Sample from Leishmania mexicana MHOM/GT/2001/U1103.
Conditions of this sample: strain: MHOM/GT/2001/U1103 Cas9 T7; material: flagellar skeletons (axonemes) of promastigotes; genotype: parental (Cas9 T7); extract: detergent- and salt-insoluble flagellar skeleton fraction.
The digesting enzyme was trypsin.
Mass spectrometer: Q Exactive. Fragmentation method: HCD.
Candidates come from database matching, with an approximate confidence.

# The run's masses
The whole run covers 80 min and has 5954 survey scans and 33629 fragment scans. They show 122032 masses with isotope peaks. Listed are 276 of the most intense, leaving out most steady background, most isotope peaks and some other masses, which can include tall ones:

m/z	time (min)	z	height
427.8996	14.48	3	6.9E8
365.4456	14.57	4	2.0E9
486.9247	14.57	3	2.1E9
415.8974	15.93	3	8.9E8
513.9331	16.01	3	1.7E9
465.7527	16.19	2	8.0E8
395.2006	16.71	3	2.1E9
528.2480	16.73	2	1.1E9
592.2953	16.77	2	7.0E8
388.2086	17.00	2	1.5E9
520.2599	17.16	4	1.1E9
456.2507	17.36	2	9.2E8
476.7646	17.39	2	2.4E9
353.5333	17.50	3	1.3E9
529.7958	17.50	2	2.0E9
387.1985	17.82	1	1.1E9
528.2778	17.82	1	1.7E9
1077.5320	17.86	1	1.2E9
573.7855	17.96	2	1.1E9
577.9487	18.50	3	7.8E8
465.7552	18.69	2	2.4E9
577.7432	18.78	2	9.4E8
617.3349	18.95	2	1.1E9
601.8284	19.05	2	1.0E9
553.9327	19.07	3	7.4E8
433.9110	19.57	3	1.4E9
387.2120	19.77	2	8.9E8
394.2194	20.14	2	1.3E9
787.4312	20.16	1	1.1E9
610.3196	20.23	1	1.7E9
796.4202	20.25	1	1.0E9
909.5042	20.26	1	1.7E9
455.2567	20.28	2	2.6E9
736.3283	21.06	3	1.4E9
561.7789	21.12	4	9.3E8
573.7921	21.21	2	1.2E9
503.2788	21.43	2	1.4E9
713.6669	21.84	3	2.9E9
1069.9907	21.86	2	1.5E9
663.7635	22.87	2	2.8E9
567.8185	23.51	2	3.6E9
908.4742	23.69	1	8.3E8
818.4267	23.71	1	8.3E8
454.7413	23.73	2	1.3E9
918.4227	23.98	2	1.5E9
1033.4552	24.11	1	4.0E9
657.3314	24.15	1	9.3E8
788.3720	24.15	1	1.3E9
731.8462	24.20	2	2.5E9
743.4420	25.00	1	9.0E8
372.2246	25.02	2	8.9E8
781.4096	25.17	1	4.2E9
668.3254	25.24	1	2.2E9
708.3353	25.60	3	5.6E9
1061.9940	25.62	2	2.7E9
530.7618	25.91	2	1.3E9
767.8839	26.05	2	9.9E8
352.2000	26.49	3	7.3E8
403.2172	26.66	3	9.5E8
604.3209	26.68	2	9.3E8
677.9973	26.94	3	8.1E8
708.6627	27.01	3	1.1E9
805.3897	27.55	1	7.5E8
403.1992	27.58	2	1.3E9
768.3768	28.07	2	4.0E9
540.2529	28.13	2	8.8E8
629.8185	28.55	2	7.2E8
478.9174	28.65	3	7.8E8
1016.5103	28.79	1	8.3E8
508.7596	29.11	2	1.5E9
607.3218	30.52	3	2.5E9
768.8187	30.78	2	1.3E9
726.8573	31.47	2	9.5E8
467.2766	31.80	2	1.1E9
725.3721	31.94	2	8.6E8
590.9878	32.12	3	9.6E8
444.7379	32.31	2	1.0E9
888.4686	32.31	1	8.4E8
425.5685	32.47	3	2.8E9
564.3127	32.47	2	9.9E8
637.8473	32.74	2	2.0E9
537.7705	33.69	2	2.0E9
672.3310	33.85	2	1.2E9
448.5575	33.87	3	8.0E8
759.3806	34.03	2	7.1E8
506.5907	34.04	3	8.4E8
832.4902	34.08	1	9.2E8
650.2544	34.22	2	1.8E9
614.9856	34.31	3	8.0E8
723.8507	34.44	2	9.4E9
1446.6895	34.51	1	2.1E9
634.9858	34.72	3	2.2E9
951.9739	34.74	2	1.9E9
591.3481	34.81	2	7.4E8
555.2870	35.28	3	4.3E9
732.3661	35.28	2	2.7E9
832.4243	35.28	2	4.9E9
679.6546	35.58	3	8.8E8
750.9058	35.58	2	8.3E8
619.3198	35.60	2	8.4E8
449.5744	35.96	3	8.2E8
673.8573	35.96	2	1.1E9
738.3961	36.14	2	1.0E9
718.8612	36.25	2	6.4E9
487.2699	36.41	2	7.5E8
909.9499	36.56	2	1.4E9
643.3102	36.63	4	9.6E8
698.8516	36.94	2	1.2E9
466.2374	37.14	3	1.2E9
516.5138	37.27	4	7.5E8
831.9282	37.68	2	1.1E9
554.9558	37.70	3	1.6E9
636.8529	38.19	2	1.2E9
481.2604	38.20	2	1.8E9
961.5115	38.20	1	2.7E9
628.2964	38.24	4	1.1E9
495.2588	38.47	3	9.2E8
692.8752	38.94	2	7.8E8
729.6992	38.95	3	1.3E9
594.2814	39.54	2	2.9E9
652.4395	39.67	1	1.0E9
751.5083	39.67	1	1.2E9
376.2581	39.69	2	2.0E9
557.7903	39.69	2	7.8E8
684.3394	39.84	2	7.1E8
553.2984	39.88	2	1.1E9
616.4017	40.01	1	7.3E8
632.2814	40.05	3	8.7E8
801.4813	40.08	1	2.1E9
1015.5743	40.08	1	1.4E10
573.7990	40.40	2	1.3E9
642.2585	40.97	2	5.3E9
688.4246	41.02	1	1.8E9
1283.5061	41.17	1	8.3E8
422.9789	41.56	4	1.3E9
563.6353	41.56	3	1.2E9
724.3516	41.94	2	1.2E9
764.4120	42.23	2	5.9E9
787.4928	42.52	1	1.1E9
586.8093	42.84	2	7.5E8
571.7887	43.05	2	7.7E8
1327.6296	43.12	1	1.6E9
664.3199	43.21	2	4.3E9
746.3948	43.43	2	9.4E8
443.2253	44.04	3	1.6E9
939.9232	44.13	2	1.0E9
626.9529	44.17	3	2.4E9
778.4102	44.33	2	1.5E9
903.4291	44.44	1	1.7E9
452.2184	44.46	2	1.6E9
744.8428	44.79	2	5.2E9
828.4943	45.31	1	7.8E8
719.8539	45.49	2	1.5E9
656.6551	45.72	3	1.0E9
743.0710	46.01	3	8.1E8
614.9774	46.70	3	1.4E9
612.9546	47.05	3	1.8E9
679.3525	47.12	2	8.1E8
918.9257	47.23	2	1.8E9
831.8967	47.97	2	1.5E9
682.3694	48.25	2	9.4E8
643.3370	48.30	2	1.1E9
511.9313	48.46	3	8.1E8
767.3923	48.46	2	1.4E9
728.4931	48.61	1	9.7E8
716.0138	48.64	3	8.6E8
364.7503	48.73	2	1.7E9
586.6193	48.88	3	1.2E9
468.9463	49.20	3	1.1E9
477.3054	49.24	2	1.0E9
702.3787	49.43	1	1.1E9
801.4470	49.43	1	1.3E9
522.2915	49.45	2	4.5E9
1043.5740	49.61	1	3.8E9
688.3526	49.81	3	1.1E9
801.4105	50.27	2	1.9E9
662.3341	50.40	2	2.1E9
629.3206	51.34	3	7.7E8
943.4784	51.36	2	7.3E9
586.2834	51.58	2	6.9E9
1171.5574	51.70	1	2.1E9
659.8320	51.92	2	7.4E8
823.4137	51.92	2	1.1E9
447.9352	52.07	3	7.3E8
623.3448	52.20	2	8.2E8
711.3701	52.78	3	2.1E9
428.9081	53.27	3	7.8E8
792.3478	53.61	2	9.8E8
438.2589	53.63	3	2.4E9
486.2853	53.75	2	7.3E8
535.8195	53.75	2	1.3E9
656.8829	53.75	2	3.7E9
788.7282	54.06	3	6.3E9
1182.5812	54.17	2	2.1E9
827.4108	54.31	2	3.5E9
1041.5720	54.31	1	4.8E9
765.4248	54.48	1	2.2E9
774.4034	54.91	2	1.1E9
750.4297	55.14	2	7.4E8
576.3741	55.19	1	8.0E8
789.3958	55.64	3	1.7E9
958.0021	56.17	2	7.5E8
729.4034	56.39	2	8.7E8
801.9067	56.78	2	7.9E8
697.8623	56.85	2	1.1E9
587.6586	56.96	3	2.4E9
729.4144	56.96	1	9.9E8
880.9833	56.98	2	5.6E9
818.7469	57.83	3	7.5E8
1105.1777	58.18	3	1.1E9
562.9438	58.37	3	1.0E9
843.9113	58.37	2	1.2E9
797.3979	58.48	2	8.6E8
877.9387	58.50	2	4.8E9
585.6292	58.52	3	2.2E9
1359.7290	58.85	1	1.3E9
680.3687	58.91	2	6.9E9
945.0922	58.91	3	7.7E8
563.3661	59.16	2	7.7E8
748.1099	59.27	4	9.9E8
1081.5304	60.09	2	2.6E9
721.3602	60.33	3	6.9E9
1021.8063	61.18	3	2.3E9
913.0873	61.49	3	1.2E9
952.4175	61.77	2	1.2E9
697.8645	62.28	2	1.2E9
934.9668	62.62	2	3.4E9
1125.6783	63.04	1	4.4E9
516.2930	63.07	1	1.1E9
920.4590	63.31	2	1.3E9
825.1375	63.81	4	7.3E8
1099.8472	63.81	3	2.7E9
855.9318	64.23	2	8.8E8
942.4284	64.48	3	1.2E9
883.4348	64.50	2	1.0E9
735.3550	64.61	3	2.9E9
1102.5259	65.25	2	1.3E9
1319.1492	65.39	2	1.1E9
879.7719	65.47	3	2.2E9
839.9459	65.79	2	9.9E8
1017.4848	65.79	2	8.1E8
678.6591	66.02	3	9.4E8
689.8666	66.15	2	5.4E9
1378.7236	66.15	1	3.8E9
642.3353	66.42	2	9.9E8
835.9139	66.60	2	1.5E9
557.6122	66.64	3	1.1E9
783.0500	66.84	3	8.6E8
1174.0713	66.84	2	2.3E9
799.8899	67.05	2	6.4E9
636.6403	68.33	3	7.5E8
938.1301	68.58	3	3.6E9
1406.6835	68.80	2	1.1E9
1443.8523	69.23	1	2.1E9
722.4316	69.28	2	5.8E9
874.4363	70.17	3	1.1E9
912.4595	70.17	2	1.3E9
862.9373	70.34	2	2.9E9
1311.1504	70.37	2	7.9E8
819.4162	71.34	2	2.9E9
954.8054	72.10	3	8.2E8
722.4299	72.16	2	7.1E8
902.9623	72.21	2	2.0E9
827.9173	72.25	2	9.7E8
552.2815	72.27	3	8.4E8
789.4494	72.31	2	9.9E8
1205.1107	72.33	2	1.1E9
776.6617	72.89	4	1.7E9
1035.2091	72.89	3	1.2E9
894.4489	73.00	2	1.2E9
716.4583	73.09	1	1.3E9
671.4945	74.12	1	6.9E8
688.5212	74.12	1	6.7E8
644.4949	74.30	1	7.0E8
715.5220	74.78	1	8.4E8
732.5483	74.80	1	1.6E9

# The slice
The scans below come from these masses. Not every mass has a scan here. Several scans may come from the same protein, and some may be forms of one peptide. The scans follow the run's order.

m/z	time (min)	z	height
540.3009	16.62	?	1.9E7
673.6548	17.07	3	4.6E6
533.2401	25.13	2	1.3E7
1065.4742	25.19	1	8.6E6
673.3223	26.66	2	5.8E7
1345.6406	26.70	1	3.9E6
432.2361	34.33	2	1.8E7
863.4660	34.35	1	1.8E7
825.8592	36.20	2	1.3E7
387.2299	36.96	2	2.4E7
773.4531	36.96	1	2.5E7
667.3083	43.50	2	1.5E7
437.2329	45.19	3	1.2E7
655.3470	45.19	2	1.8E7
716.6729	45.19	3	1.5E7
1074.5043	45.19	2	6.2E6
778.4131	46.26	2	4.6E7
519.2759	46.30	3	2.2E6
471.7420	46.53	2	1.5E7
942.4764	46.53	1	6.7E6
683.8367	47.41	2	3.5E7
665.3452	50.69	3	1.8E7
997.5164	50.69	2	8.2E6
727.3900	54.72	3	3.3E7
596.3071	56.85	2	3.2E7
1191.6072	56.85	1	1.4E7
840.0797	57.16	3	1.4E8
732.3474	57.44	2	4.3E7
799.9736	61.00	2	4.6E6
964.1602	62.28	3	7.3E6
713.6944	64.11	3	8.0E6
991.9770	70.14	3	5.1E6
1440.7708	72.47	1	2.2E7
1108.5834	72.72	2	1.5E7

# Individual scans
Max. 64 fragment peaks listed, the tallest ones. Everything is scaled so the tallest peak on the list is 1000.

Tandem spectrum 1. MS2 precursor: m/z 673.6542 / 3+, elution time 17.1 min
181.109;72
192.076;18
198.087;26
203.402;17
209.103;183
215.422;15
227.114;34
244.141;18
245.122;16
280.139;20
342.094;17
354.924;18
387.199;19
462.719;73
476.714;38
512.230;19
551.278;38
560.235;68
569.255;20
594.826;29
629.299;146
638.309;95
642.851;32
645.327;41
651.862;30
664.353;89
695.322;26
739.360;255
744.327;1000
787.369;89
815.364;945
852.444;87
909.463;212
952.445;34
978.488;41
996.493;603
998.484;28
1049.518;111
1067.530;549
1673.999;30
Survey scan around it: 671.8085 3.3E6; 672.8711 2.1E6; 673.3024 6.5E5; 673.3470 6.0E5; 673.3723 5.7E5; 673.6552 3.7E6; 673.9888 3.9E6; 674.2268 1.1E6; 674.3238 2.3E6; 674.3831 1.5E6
Match: SRAGAADDAHASGLTSSTTSR (confidence 99%)
Protein: RRM domain-containing protein (LMXM_10_0700, E9AN80)
Labelled peaks: b8 744.327 | b9 815.364 | y10 996.493 | y11 1067.530 | y7 739.360 | y9 909.463 | int. AH 209.103 | b7 629.299 | y11-H2O 1049.518 | y6 638.309 | a9 787.369 | y8 852.444 | int. AH-CO 181.109 | y10-H2O 978.488 | b10++ 476.714 | y5 551.278 | b2-NH3 227.114 | int. AHA 280.139 | b11++ 512.230 | b2 244.141 | y2-NH3 245.122

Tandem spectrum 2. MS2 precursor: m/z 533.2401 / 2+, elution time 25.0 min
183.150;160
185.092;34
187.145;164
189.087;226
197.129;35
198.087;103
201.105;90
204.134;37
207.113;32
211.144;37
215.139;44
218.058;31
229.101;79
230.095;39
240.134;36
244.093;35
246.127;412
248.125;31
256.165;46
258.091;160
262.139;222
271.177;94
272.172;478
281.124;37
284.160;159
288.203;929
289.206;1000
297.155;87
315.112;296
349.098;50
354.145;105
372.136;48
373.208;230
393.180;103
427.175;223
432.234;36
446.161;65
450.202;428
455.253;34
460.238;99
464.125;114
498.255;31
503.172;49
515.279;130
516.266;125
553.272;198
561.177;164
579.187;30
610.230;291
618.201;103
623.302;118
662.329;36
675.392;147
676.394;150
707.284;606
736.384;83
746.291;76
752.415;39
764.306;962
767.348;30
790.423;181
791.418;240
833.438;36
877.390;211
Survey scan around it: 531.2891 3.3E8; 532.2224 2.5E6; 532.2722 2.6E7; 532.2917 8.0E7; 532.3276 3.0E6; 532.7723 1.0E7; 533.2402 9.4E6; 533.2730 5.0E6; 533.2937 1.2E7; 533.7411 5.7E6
Match: STLGPC(cam)GMDK (confidence 99%)
Protein: T-complex protein 1 subunit eta (LMXM_34_3860, E9B6R4)
Labelled peaks: y7 764.306 | y6 707.284 | y4 450.202 | int. GPC(cam) 315.112 | y5 610.230 | b2 189.087 | y2 262.139 | y8 877.390 | int. PC(cam)GMD 561.177 | b3-H2O 284.160 | int. C(cam)GMD 464.125 | y6++ 354.145 | y3 393.180 | y7-H2O 746.291 | int. C(cam)GM 349.098 | int. GPC(cam)G 372.136

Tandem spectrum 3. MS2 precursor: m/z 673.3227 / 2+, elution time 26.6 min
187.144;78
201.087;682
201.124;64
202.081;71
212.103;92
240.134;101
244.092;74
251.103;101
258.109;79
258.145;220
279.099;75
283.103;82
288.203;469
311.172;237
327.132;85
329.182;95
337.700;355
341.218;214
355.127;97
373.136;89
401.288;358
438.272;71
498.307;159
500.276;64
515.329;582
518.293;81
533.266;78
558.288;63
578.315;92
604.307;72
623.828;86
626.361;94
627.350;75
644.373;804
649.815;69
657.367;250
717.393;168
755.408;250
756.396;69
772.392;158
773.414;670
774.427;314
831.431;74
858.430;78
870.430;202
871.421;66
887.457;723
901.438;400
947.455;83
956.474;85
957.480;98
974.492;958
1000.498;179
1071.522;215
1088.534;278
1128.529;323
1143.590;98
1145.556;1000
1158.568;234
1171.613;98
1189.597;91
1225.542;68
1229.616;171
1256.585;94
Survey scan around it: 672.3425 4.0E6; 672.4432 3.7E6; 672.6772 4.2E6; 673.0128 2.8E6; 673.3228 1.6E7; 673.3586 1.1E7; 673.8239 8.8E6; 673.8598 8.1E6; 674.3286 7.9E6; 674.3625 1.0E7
Match: AEGNSNEENLIR (confidence 99%)
Protein: T-complex protein 1 subunit eta (LMXM_34_3860, E9B6R4)
Labelled peaks: y10 1145.556 | y8 974.492 | y5 644.373 | y7 887.457 | b2 201.087 | y6 773.414 | y4 515.329 | y2 288.203 | y3 401.288 | y10-NH3 1128.529 | y9 1088.534 | y6-H2O 755.408 | int. NLI 341.218 | y7-NH3 870.430 | y4-NH3 498.307 | y8-H2O 13C 957.480 | b4-NH3 355.127 | y5-H2O 626.361 | y11-H2O 1256.585 | int. NEE 373.136 | y8-H2O 956.474 | b3 258.109 | y5-NH3 627.350 | int. NE 244.092 | int. NS 202.081 | y6-NH3 756.396

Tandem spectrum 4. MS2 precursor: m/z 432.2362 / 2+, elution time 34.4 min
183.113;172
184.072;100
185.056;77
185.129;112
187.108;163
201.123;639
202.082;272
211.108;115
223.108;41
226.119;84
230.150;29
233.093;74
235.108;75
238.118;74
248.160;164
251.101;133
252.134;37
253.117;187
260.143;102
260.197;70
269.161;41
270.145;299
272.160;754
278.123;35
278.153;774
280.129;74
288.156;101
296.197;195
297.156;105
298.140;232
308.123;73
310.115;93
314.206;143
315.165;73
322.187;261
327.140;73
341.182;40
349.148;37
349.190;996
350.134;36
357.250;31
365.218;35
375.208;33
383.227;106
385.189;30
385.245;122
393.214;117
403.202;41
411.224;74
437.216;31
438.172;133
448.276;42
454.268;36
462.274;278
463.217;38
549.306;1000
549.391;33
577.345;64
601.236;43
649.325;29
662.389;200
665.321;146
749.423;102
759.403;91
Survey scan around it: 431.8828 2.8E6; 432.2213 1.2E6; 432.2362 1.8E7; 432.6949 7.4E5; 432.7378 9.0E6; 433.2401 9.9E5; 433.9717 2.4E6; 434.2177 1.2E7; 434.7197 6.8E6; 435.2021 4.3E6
Match: NSLSIAMK (confidence 99%)
Protein: T-complex protein 1 subunit eta (LMXM_34_3860, E9B6R4)
Labelled peaks: y5 549.306 | y3 349.190 | y2 278.153 | int. SIA 272.160 | int. SL 201.123 | int. SLS-H2O 270.145 | y4 462.274 | b2 202.082 | b3-NH3 298.140 | y6 662.389 | int. LSI-H2O 296.197 | int. SL-H2O 183.113 | int. LSI 314.206 | int. LSIA 385.245 | int. IA 185.129 | b3-H2O 297.156 | y7 749.423 | y2-H2O 260.143 | int. SLS 288.156 | b2-H2O 184.072 | b2-NH3 185.056 | b3 315.165 | int. SIAM 403.202
Probably mixed in: DGHQYMLTVTK [z=3] - y2 248.160 | b3 310.115 | b4 438.172 | y4 448.276 | b5 601.236

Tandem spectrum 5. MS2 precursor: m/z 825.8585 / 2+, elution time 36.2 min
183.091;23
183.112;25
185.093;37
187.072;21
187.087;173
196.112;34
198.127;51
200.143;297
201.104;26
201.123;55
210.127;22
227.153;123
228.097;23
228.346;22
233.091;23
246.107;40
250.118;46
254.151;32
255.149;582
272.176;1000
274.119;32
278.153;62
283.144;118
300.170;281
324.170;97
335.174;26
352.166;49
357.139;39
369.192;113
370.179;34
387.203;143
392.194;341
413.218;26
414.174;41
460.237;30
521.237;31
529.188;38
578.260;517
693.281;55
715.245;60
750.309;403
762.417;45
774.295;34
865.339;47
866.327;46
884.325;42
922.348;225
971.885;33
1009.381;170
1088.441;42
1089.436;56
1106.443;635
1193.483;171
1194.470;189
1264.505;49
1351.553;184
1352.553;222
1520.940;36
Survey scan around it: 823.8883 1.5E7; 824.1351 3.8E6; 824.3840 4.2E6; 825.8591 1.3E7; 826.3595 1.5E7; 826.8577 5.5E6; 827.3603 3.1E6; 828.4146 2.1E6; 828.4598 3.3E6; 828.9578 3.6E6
Match: WLSASPSGDGDGEGGMK (confidence 99%)
Protein: CH-like domain-containing protein (LMXM_10_1040, E9ANB4)
Labelled peaks: a2 272.176 | y12 1106.443 | y6 578.260 | y8 750.309 | y4 392.194 | b2 300.170 | y10 922.348 | y15 13C 1352.553 | y15 1351.553 | y13 1193.483 | y11 1009.381 | b3 387.203 | b3-H2O 369.192 | y2 278.153 | y12-H2O 13C 1089.436 | y7 693.281 | int. LS 201.123 | y14 1264.505 | y9 865.339 | y12-H2O 1088.441 | int. SAS 246.107 | int. PSGD 357.139 | int. PSGDGD 529.188 | int. SP 185.093 | y5 521.237 | y3 335.174 | int. LS-H2O 183.112 | int. SAS-H2O 228.097 | int. GE 187.072

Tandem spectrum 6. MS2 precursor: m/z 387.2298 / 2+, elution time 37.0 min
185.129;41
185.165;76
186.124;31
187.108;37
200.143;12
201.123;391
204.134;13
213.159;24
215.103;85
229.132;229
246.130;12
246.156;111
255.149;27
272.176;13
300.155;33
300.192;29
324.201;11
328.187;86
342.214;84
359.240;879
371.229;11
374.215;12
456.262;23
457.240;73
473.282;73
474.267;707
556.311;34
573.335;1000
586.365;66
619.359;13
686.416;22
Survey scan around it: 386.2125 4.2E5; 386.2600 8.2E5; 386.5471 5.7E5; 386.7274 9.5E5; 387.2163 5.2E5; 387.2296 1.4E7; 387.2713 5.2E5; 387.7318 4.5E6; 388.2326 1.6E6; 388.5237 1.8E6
Match: SLVDIAR (confidence 99%)
Protein: T-complex protein 1 subunit eta (LMXM_34_3860, E9B6R4)
Labelled peaks: y5 573.335 | y3 359.240 | y4 474.267 | b2 201.123 | y2-NH3 229.132 | y2 246.156 | int. LVD 328.187 | int. VD 215.103 | y3-NH3 342.214 | int. LV-CO 185.165 | y4-NH3 457.240 | int. IA 185.129 | int. VD-CO 187.108 | y5-NH3 556.311 | int. DIA 300.155 | b3 300.192 | int. LV 213.159 | y6 686.416

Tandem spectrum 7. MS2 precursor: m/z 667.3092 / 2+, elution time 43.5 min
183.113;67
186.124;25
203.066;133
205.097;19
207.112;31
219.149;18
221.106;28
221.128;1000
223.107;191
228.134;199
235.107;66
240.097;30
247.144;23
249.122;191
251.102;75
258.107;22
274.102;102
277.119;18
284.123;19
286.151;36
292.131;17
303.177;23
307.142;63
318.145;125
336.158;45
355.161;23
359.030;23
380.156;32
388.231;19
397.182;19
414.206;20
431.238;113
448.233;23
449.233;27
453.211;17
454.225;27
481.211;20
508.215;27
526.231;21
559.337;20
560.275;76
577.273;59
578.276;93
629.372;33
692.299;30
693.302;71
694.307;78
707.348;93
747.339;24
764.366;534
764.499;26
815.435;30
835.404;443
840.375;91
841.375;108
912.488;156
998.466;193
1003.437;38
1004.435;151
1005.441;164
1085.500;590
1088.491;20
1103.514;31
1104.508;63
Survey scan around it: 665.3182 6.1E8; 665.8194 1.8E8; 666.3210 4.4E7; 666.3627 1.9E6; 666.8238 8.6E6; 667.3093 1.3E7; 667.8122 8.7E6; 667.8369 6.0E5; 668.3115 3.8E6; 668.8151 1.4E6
Match: TFSYAGFEQQR (confidence 90%)
Protein: T-complex protein 1 subunit eta (LMXM_34_3860, E9B6R4)
Labelled peaks: a2 221.128 | y9 1085.500 | y6 764.366 | y7 835.404 | y8 998.466 | int. SY-CO 223.107 | b2 249.122 | b3-H2O 318.145 | y3 431.238 | y5 707.348 | y4 560.275 | int. SY 251.102 | int. FS 235.107 | b3 336.158 | y2-NH3 286.151 | int. FS-CO 207.112 | int. EQ-H2O 240.097 | y6-NH3 747.339 | y2 303.177 | int. EQ 258.107 | b4-H2O 481.211 | y3-NH3 414.206 | int. GF 205.097 | int. FE 277.119 | int. YAG 292.131

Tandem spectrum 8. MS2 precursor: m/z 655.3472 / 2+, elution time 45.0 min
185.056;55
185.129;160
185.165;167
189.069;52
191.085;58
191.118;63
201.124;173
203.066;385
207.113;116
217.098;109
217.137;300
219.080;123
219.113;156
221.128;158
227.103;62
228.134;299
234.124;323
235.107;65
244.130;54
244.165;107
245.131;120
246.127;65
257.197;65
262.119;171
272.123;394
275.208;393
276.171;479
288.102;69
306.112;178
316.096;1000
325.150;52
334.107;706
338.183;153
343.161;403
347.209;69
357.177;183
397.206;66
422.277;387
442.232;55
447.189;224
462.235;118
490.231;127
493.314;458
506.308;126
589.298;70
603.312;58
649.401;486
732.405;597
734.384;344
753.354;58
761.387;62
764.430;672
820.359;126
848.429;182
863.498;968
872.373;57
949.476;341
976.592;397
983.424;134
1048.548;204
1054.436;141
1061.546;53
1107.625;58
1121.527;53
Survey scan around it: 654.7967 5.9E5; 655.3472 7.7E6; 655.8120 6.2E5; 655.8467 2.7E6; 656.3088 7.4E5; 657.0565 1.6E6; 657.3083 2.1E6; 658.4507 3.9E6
Match: DSMLVDGVAFKK (confidence 99%)
Protein: T-complex protein 1 subunit eta (LMXM_34_3860, E9B6R4)
Labelled peaks: b3-H2O 316.096 | y8 863.498 | b3 334.107 | y7 764.430 | y6 649.401 | int. FK 276.171 | y4 493.314 | int. DGVA 343.161 | y9 976.592 | int. VDG 272.123 | y2 275.208 | y3 422.277 | b2 203.066 | int. ML-CO 217.137 | int. GVA 228.134 | b4 447.189 | a3 306.112 | int. AF 219.113 | int. SM 219.080 | int. ML 245.131 | int. AFK 347.209 | y2-H2O 257.197 | int. AF-CO 191.118 | y10 1107.625 | int. SM-CO 191.085 | b2-H2O 185.056

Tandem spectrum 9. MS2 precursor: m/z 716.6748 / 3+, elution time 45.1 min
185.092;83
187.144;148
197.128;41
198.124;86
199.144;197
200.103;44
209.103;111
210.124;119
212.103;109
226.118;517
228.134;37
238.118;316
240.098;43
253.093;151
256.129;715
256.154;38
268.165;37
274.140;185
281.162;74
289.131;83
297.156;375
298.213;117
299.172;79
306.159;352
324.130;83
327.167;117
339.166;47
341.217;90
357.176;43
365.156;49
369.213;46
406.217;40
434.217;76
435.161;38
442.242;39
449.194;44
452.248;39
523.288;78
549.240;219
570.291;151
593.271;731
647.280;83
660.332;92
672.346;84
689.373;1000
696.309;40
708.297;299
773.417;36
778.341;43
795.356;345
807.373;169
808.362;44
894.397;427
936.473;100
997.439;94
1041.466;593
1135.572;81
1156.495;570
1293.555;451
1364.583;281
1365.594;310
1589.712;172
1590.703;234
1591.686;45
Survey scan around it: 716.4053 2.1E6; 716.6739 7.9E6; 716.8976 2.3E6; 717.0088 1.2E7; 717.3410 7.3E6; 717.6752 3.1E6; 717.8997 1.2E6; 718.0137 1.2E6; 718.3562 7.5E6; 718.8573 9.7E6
Match: ATTATLPQAHDFSVDSAEMR (confidence 99%)
Protein: CH-like domain-containing protein (LMXM_10_1040, E9ANB4)
Labelled peaks: y5 593.271 | b3-H2O 256.129 | y9 1041.466 | y10 1156.495 | int. PQ 226.118 | y11 1293.555 | y8 894.397 | int. PQA 297.156 | y2 306.159 | y14++ 795.356 | y12 13C 1365.594 | y6 708.297 | y12 1364.583 | y14 13C 1590.703 | int. PQAHD 549.240 | b3 274.140 | y14 1589.712 | y7 807.373 | int. HD 253.093 | b4-H2O 327.167 | int. AH 209.103 | int. PQ-CO 198.124 | y11++ 647.280 | int. AHD 324.130 | y2-NH3 289.131 | int. PQAH 434.217 | int. QA 200.103 | int. PQAHDF 696.309
Probably mixed in: VVVAQYLNNADVK [z=2] - b2 199.144 | b3 298.213 | y6 660.332 | y7 773.417 | y8 936.473 | y10 1135.572

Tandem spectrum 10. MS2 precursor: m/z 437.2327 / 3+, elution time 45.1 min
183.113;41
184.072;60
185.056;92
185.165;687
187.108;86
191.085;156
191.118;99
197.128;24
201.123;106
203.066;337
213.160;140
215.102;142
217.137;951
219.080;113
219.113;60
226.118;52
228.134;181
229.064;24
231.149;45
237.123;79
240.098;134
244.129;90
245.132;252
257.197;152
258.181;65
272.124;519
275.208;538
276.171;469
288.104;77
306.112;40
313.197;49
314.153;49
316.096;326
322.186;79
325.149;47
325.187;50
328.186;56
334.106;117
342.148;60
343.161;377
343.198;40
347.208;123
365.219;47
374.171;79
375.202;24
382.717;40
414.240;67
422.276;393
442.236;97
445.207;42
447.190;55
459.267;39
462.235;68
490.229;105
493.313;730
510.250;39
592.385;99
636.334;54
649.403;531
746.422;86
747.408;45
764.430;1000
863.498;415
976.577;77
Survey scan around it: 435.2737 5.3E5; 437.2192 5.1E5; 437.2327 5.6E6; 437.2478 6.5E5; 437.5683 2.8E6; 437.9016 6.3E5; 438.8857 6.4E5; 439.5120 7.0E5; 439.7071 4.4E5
The same neutral mass as scan 8, at another charge and at about the same time. The peaks in common include scan 8's b4, y2, y3, y4, y6, y7, y8 and y9.
Match: DSMLVDGVAFKK (confidence 99%)
Protein: T-complex protein 1 subunit eta (LMXM_34_3860, E9B6R4)
Labelled peaks: y7 764.430 | int. ML-CO 217.137 | y4 493.313 | int. LV-CO 185.165 | y2 275.208 | y6 649.403 | int. VDG 272.124 | int. FK 276.171 | y8 863.498 | y3 422.276 | int. DGVA 343.161 | b2 203.066 | b3-H2O 316.096 | int. ML 245.132 | int. GVA 228.134 | int. SM-CO 191.085 | y2-H2O 257.197 | int. VD 215.102 | int. LV 213.160 | int. AFK 347.208 | b3 334.106 | int. SM 219.080 | y5 592.385 | int. AF-CO 191.118 | b2-H2O 185.056 | int. VD-CO 187.108 | y7-H2O 746.422 | y9 976.577 | y2-NH3 258.181 | int. AF 219.113 | int. LVD 328.186 | b4 447.190 | y7-NH3 747.408 | a3 306.112 | y7++ 382.717 | int. GVAF 375.202

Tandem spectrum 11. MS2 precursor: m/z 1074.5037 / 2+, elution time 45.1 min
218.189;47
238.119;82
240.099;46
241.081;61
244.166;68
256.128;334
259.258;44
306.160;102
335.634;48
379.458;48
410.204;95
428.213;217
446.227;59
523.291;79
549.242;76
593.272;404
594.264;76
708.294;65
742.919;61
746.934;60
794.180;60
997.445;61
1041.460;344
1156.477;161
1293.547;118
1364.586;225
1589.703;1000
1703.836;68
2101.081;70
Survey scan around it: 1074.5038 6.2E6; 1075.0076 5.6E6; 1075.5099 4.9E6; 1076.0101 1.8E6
Same neutral mass as scan 9, at another charge and at about the same time. Shared peaks include scan 9's y2, y5, y6, y9, y10, y11, y12 and y14.
Match: ATTATLPQAHDFSVDSAEMR (confidence 90%)
Protein: CH-like domain-containing protein (LMXM_10_1040, E9ANB4)
Labelled peaks: y14 1589.703 | y5 593.272 | y9 1041.460 | b3-H2O 256.128 | y12 1364.586 | b5-H2O 428.213 | y10 1156.477 | y11 1293.547 | y2 306.160 | int. PQAHD 549.242 | y6 708.294 | b5 446.227

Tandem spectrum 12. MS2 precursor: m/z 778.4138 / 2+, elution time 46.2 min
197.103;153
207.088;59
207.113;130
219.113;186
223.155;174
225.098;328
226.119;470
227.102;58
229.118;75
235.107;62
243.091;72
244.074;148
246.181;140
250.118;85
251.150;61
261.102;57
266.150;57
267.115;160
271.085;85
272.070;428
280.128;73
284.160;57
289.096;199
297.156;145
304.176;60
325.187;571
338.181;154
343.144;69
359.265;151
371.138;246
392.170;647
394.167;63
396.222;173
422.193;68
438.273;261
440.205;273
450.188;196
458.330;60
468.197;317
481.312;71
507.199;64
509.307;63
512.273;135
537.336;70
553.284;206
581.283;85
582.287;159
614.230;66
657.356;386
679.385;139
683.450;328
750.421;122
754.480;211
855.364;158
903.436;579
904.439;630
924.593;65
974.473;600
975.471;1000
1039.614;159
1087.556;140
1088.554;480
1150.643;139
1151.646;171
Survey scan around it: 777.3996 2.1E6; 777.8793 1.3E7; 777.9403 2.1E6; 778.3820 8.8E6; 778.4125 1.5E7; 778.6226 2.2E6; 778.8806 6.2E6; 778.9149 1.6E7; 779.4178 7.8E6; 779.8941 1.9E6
Match: QC(cam)VEDGIAPQVIVK (confidence 99%)
Protein: T-complex protein 1 subunit eta (LMXM_34_3860, E9B6R4)
Labelled peaks: int. PQV 325.187 | b2-NH3 272.070 | y6 683.450 | int. PQVI 438.273 | b3-NH3 371.138 | y7 754.480 | b2 289.096 | int. APQV 396.222 | y11-H2O 13C 1151.646 | y10 1039.614 | b8-H2O 855.364 | y3 359.265 | int. APQ 297.156 | y2 246.181 | y11-H2O 1150.643 | b2-H2O 271.085 | int. PQVIV 537.336 | y9 924.593 | y4 458.330 | a2 261.102

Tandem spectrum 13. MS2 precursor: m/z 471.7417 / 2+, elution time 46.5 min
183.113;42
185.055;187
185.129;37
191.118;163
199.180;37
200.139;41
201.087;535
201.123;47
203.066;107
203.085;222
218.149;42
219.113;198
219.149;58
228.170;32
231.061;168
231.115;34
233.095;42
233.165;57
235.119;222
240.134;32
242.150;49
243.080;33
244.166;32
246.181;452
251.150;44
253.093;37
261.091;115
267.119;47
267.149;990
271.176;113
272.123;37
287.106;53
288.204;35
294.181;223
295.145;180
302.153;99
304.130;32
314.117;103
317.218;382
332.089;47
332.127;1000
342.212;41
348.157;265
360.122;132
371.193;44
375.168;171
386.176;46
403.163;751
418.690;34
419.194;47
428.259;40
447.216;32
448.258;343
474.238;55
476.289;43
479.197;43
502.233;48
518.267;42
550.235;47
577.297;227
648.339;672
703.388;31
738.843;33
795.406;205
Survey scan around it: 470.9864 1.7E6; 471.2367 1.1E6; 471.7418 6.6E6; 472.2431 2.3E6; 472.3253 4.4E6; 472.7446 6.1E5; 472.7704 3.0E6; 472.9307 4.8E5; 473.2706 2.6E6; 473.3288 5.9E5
Match: FFAEMAVK (confidence 99%)
Protein: T-complex protein 1 subunit eta (LMXM_34_3860, E9B6R4)
Labelled peaks: int. AEM 332.127 | a2 267.149 | int. AEMA 403.163 | y6 648.339 | y2 246.181 | y3 317.218 | y4 448.258 | int. FAE 348.157 | y5 577.297 | y7 795.406 | b2 295.145 | int. AEM-H2O 314.117 | int. MAV 302.153 | int. FAEM 479.197 | y2-H2O 228.170

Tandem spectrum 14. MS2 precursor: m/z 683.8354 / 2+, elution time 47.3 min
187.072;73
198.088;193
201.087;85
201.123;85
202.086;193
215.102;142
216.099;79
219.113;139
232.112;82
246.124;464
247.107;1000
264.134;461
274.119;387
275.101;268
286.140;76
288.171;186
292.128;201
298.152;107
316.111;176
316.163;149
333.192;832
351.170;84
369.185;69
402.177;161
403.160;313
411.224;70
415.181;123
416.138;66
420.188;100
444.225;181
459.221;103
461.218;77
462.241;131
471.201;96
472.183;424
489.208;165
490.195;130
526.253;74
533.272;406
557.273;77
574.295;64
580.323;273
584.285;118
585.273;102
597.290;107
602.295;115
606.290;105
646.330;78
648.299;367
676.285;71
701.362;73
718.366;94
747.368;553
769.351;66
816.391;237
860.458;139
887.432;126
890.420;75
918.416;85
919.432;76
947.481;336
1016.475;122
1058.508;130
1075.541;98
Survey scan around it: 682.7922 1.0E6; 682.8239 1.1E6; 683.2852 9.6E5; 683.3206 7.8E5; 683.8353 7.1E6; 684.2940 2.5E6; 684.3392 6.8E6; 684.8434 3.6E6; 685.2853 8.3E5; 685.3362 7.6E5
Match: QYQSIVDAEWK (confidence 99%)
Protein: T-complex protein 1 subunit eta (LMXM_34_3860, E9B6R4)
Labelled peaks: y2 333.192 | y6 747.368 | a2 264.134 | y4 533.272 | b2-H2O 274.119 | y5 648.299 | y8 947.481 | b3-NH3 403.160 | b2-NH3 275.101 | b7-H2O 816.391 | b2 292.128 | int. QS-H2O 198.088 | y3-H2O 444.225 | int. DAE 316.111 | b4-H2O 489.208 | b3-H2O 402.177 | y2-NH3 316.163 | int. VD 215.102 | y7 860.458 | b4-NH3 490.195 | y9-NH3 1058.508 | b8-H2O 887.432 | int. VDAE 415.181 | b9-H2O 1016.475 | b5-H2O 602.295 | b3 420.188 | y9 1075.541 | int. AE 201.087 | int. SI 201.123 | int. QS 216.099 | int. VDA 286.140 | int. DA 187.072 | b6-H2O 701.362

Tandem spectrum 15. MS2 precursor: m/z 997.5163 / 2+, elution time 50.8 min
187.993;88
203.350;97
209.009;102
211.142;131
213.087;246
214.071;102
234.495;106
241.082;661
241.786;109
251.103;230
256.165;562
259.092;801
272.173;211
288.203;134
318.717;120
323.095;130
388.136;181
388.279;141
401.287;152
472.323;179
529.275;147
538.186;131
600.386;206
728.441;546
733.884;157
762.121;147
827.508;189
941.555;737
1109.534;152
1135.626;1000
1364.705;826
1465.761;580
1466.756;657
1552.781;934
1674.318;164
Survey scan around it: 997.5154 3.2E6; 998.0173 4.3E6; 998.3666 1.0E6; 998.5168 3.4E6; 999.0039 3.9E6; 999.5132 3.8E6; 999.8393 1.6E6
Match: AALWSTGGDGHNVQQALLR (confidence 99%)
Protein: CH-like domain-containing protein (LMXM_10_1040, E9ANB4)
Labelled peaks: y10 1135.626 | y15 1552.781 | y13 1364.705 | y8 941.555 | y14 13C 1466.756 | y14 1465.761 | b3 256.165 | y6 728.441 | y5 600.386 | y7 827.508 | y4 472.323 | y3 401.287 | b5 529.275 | y2 288.203

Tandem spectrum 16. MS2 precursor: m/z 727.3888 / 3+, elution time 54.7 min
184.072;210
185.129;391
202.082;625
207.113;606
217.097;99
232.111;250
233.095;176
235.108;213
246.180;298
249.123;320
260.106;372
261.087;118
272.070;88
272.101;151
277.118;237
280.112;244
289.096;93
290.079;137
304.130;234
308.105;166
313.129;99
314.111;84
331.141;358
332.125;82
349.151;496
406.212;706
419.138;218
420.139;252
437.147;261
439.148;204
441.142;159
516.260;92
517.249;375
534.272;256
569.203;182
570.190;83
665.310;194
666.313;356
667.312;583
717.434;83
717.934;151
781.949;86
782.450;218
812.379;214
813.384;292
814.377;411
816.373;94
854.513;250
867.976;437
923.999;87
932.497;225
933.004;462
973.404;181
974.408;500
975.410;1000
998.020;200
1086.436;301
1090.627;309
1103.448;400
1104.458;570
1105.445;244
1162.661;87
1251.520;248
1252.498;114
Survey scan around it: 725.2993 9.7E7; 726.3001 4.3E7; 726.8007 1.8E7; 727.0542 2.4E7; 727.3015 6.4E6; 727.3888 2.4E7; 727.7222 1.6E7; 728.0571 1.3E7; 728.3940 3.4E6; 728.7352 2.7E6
Match: ALMEGDEAALAPRPSLPATLR isolated at M+1 (confidence 90%)
Protein: CH-like domain-containing protein (LMXM_10_1040, E9ANB4)
Labelled peaks: y18++ 13C 933.004 | y17++ 867.976 | b2 185.129 | y10-NH3 1090.627 | y8 854.513 | y18++ 932.497 | y15++ 13C 782.450 | y19++ 998.020 | y14++ 13C 717.934 | y18-NH3++ 923.999 | y15++ 781.949 | y14++ 717.434

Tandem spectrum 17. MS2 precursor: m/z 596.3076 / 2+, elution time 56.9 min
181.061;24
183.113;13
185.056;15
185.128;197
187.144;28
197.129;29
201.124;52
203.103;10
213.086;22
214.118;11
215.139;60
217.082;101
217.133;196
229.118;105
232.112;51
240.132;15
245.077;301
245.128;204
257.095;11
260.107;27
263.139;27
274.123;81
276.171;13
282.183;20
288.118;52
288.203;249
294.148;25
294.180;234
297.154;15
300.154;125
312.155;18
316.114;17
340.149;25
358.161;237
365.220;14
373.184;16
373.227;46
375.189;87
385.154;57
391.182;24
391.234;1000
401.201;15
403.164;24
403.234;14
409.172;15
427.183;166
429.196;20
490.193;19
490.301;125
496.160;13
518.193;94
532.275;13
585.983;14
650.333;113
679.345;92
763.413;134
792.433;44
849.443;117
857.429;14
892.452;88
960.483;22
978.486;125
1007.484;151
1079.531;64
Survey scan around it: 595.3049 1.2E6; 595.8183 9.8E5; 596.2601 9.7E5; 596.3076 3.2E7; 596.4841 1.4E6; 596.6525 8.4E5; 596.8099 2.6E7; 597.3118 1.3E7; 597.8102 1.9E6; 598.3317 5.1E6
Match: ALDELC(cam)VPFK (confidence 99%)
Protein: T-complex protein 1 subunit eta (LMXM_34_3860, E9B6R4)
Labelled peaks: y3 391.234 | int. DE 245.077 | int. LDE 358.161 | y2 294.180 | int. PF 245.128 | b2 185.128 | int. PF-CO 217.133 | y8 1007.484 | y6 763.413 | y4 490.301 | b3 300.154 | y5 650.333 | int. LD 229.118 | int. DE-CO 217.082 | int. DELC(cam) 518.193 | y7 892.452 | int. LC(cam) 274.123 | int. ELC(cam)-H2O 385.154 | int. LD-CO 201.124 | int. C(cam)V-CO 232.112 | int. VP 197.129 | int. C(cam)V 260.107 | int. LDE-H2O 340.149 | int. ELC(cam) 403.164 | b4 429.196 | y2-H2O 276.171
Probably mixed in: ITEGLFEDLR [z=2] - b2 215.139 | y2 288.203 | b4 401.201 | y4 532.275 | y7 849.443 | y8 978.486 | y9 1079.531

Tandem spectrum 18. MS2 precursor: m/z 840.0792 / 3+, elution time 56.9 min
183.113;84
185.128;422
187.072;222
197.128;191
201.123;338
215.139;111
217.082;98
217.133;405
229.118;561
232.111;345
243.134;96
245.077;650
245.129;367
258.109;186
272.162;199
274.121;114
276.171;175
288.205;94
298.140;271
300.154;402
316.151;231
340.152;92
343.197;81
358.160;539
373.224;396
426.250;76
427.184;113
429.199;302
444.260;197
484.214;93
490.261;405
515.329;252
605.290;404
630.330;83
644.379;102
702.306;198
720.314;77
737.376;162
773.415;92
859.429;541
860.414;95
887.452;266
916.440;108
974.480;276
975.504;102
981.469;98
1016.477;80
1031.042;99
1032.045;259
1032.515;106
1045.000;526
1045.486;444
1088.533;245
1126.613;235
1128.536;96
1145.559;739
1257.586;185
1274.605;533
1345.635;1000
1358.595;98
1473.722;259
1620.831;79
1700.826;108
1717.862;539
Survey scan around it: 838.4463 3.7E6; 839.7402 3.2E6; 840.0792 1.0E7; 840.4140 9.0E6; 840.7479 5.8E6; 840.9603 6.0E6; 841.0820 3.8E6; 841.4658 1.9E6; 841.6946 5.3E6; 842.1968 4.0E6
Against scan 3, the neutral mass is about 1172.58 Da heavier. Shared peaks include scan 3's y2, y4, y5, y6, y7, y8, y9 and y10.
Match: ALDELC(cam)VPFKAEGNSNEENLIR (confidence 99%)
Protein: T-complex protein 1 subunit eta (LMXM_34_3860, E9B6R4)
Labelled peaks: y12 1345.635 | y10 1145.559 | int. DE 245.077 | int. LD 229.118 | y15++ 859.429 | y15 1717.862 | int. LDE 358.160 | y11 1274.605 | b9 1045.486 | b2 185.128 | int. PF-CO 217.133 | b3 300.154 | int. PFK 373.224 | int. PF 245.129 | int. LD-CO 201.123 | b4 429.199 | y8 974.480 | y7 887.452 | y13 1473.722 | y4 515.329 | y9 1088.533 | int. EG 187.072 | a3 272.162 | b6 702.306 | int. PFKA 444.260 | int. VP 197.128 | int. AEG 258.109 | y11-NH3 1257.586 | int. FK 276.171 | y13++ 737.376 | int. LC(cam) 274.121 | int. EL-CO 215.139 | y15-NH3 1700.826 | y5 644.379 | int. DE-CO 217.082 | int. EL 243.134 | y10-NH3 1128.536 | y2 288.205 | int. LDE-H2O 340.152 | y6 773.415

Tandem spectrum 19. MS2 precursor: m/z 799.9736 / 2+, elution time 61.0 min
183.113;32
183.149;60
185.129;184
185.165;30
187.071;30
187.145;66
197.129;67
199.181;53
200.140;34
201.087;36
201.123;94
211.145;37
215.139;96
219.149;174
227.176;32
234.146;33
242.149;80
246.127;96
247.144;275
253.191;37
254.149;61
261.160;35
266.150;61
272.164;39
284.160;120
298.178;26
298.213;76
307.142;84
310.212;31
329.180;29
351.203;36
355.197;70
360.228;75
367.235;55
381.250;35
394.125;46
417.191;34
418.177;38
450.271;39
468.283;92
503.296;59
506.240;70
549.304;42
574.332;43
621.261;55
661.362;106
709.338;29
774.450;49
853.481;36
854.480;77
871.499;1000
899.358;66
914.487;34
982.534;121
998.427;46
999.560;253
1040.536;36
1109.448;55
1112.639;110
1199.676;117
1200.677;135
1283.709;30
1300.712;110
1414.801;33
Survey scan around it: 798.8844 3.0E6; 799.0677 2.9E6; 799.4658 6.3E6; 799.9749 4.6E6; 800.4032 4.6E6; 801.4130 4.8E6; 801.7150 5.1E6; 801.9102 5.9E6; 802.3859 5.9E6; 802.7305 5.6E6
Match: ALLTSLQPISAGASLR isolated at M+1 (confidence 99%)
Protein: CH-like domain-containing protein (LMXM_10_1040, E9ANB4)
Labelled peaks: y9 871.499 | y10 999.560 | b2 185.129 | y12 13C 1200.677 | y10-NH3 982.534 | y12 1199.676 | y11 1112.639 | y13 1300.712 | y7 661.362 | int. LT 215.139 | int. SL 201.123 | b5-H2O 468.283 | int. LQ 242.149 | y9-NH3 854.480 | b3 298.213 | int. LT-H2O 197.129 | int. LT-CO 187.145 | int. PI-CO 183.149 | y5 503.296 | int. LL-CO 199.181 | y8 774.450 | y6 574.332 | int. PI 211.145 | y9-H2O 853.481 | b4-H2O 381.250 | int. SL-H2O 183.113 | int. LL 227.176 | y13-NH3 1283.709 | int. SLQ 329.180 | int. PIS 298.178

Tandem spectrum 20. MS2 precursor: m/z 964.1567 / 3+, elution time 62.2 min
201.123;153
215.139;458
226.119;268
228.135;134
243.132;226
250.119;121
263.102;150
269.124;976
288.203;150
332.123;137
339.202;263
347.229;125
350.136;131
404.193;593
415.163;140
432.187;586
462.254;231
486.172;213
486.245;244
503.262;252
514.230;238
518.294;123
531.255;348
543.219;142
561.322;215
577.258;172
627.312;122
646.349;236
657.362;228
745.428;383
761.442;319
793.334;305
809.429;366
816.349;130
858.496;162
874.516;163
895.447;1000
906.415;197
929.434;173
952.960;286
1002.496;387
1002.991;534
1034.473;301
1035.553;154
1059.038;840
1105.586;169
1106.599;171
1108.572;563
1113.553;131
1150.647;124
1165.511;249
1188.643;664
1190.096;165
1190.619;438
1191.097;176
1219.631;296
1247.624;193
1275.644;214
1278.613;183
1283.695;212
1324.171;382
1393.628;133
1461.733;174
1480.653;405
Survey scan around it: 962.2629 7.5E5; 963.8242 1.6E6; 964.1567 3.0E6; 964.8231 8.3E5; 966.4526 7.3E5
Match: EGTDTSQGKPQLISN(deam)INAC(cam)ISIVDTVK isolated at M+1 (confidence 55%); else EGTDTSQ(deam)GKPQLISNINAC(cam)ISIVDTVK isolated at M+1 (confidence 10%); else EGTDTSQGKPQ(deam)LISNINAC(cam)ISIVDTVK isolated at M+1 (confidence 10%); else EGTDTSQGKPQLISNINAC(cam)ISIVDTVK isolated at M+2 (confidence 5%); else none of these (confidence 20%)
Either deamidation, or the instrument picked a heavier isotope.
Protein: T-complex protein 1 subunit eta (LMXM_34_3860, E9B6R4)
Labelled peaks (top candidate): y7 761.442 | y11 1219.631 | y4 462.254 | y5 561.322 | y10 13C 1106.599 | y10 1105.586 | y8 874.516 | y3 347.229
Probably mixed in: IEPGNYVLVDGDRGTDC(cam)GLLVQTIER [z=3] - b2 243.132 | y4 518.294 | y5 646.349 | y7 858.496 | y10 1188.643 | y13 1461.733

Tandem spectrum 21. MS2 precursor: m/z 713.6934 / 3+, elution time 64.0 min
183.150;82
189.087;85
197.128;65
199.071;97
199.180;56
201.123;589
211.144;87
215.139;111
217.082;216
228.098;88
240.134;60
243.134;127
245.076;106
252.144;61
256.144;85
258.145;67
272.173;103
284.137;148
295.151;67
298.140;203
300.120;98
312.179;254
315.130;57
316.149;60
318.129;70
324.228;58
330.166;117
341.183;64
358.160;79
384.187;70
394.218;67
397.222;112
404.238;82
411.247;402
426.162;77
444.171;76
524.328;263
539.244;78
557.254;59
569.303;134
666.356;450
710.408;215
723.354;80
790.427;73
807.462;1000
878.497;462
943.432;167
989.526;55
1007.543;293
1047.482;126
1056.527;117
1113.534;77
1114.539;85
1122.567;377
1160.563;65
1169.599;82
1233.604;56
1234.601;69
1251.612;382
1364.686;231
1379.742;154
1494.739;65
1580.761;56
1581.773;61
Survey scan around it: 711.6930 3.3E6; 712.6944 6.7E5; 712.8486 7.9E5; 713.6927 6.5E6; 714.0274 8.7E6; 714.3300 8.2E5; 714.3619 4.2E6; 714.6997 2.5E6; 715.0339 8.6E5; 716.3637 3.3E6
Match: SILGSTSELEDEAPWIVHR (confidence 99%)
Protein: CH-like domain-containing protein (LMXM_10_1040, E9ANB4)
Labelled peaks: y6 807.462 | b2 201.123 | y7 878.497 | y3 411.247 | y10 1251.612 | y9 1122.567 | y8 1007.543 | y4 524.328 | y2 312.179 | y11 1364.686 | int. SE 217.082 | y5 710.408 | int. EAP 298.140 | int. PW 284.137 | int. EL 243.134 | int. SEL 330.166 | int. PWI 397.222 | int. EL-CO 215.139 | int. ED 245.076 | int. TSE-H2O 300.120 | int. SE-H2O 199.071 | b11-H2O 1114.539 | int. PW-CO 256.144 | int. ST 189.087 | y6++ 404.238 | int. LED 358.160 | y6-NH3 790.427 | int. TSE 318.129 | y10-H2O 13C 1234.601 | y3-NH3 394.218 | int. LGS 258.145 | y2-NH3 295.151 | y13 13C 1581.773 | int. LGS-H2O 240.134 | y13 1580.761 | y10-H2O 1233.604 | y8-H2O 989.526
Probably mixed in: VSELPAYPILLGYHAENPR [z=3] - y2 272.173 | b3 316.149 | y6 723.354 | y8 943.432 | y9 1056.527 | y10 1169.599 | y12 1379.742

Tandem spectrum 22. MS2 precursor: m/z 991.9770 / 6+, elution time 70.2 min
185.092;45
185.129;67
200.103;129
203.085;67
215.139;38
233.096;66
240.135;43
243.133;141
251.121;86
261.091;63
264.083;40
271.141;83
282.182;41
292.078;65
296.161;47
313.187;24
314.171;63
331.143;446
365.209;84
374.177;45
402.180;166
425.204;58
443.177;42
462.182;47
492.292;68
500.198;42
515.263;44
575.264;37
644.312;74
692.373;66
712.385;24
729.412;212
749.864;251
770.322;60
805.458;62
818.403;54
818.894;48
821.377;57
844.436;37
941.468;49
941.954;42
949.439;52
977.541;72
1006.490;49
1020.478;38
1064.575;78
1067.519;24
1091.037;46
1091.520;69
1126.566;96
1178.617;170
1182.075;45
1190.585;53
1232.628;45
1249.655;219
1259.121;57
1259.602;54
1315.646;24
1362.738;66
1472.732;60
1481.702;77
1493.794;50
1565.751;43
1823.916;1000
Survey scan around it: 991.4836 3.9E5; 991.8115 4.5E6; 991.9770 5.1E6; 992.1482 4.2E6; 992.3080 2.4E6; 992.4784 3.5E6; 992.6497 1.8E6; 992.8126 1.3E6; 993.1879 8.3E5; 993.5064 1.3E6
Match: no confident match

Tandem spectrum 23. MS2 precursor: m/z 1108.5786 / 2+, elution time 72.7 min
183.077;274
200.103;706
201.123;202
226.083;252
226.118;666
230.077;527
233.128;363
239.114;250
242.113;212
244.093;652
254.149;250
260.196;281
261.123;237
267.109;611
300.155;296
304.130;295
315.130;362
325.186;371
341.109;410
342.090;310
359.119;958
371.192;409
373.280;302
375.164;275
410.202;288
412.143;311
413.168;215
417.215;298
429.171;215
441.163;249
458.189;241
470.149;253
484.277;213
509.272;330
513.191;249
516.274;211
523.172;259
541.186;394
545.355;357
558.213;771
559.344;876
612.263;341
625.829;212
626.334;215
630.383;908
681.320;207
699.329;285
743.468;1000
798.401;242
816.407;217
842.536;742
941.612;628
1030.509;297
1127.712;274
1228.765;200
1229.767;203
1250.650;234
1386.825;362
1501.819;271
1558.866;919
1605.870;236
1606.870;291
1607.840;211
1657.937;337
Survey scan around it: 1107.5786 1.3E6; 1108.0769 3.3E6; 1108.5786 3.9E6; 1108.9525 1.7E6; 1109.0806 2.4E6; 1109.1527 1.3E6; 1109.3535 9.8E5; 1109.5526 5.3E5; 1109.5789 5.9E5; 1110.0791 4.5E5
Match: AQDNEVGDGTTSVVVLAGELLK isolated at M+1 (confidence 99%)
Protein: T-complex protein 1 subunit eta (LMXM_34_3860, E9B6R4)
Labelled peaks: y7 743.468 | int. DNE 359.119 | y16 1558.866 | y6 630.383 | y5 559.344 | b5 558.213 | y8 842.536 | b2 200.103 | int. QD 244.093 | y9 941.612 | int. DN 230.077 | int. DNE-H2O 341.109 | int. LAGE 371.192 | b5-NH3 541.186 | y14 1386.825 | b3 315.130 | y17 1657.937 | b4-NH3 412.143 | y3 373.280 | int. GEL 300.155 | y2 260.196 | b2-NH3 183.077 | y11 1127.712 | int. DNEV 458.189 | b4 429.171 | y12 13C 1229.767 | y12 1228.765

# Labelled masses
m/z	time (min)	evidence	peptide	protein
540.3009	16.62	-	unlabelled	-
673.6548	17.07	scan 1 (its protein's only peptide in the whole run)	SRAGAADDAHASGLTSSTTSR	RRM domain-containing protein (E9AN80) (rests on one peptide)
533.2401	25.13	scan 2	STLGPC(cam)GMDK	T-complex protein 1 subunit eta (E9B6R4)
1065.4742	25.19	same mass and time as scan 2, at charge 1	STLGPC(cam)GMDK	T-complex protein 1 subunit eta (E9B6R4)
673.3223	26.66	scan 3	AEGNSNEENLIR	T-complex protein 1 subunit eta (E9B6R4)
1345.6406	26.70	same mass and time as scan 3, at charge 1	AEGNSNEENLIR	T-complex protein 1 subunit eta (E9B6R4)
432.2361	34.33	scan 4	NSLSIAMK	T-complex protein 1 subunit eta (E9B6R4)
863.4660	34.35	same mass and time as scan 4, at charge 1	NSLSIAMK	T-complex protein 1 subunit eta (E9B6R4)
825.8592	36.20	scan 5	WLSASPSGDGDGEGGMK	CH-like domain-containing protein (E9ANB4)
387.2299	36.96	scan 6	SLVDIAR	T-complex protein 1 subunit eta (E9B6R4)
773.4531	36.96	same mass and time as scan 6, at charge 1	SLVDIAR	T-complex protein 1 subunit eta (E9B6R4)
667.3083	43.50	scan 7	TFSYAGFEQQR	T-complex protein 1 subunit eta (E9B6R4)
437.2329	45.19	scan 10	DSMLVDGVAFKK	T-complex protein 1 subunit eta (E9B6R4)
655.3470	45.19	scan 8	DSMLVDGVAFKK	T-complex protein 1 subunit eta (E9B6R4)
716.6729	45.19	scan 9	ATTATLPQAHDFSVDSAEMR	CH-like domain-containing protein (E9ANB4)
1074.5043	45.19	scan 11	ATTATLPQAHDFSVDSAEMR	CH-like domain-containing protein (E9ANB4)
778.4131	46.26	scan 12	QC(cam)VEDGIAPQVIVK	T-complex protein 1 subunit eta (E9B6R4)
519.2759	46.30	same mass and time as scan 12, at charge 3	QC(cam)VEDGIAPQVIVK	T-complex protein 1 subunit eta (E9B6R4)
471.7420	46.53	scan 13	FFAEMAVK	T-complex protein 1 subunit eta (E9B6R4)
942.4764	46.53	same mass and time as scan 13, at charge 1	FFAEMAVK	T-complex protein 1 subunit eta (E9B6R4)
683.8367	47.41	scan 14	QYQSIVDAEWK	T-complex protein 1 subunit eta (E9B6R4)
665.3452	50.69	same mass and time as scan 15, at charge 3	AALWSTGGDGHNVQQALLR	CH-like domain-containing protein (E9ANB4)
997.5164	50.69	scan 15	AALWSTGGDGHNVQQALLR	CH-like domain-containing protein (E9ANB4)
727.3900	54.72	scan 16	ALMEGDEAALAPRPSLPATLR isolated at M+1	CH-like domain-containing protein (E9ANB4)
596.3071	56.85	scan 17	ALDELC(cam)VPFK	T-complex protein 1 subunit eta (E9B6R4)
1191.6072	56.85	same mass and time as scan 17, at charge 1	ALDELC(cam)VPFK	T-complex protein 1 subunit eta (E9B6R4)
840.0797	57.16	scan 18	ALDELC(cam)VPFKAEGNSNEENLIR	T-complex protein 1 subunit eta (E9B6R4)
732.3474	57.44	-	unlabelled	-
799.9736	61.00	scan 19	ALLTSLQPISAGASLR isolated at M+1	CH-like domain-containing protein (E9ANB4)
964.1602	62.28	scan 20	EGTDTSQGKPQLISN(deam)INAC(cam)ISIVDTVK isolated at M+1 (uncertain)	T-complex protein 1 subunit eta (E9B6R4)
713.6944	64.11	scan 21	SILGSTSELEDEAPWIVHR	CH-like domain-containing protein (E9ANB4)
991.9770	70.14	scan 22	unlabelled	-
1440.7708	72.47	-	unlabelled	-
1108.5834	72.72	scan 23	AQDNEVGDGTTSVVVLAGELLK isolated at M+1	T-complex protein 1 subunit eta (E9B6R4)

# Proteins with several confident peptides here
- Scans 2, 3, 4, 6, 7, 8, 10, 12, 13, 14, 17, 18, 20 and 23: 13 peptides of T-complex protein 1 subunit eta (LMXM_34_3860, E9B6R4). These scans cover residues 11-47, 77-105, 109-122, 126-155, 172-179, 205-227 and 260-270 of its 570 residues.
- Scans 5, 9, 11, 15, 16, 19 and 21: 6 peptides of CH-like domain-containing protein (LMXM_10_1040, E9ANB4). These scans cover residues 336-392, 574-589, 767-786 and 886-904 of its 1183 residues.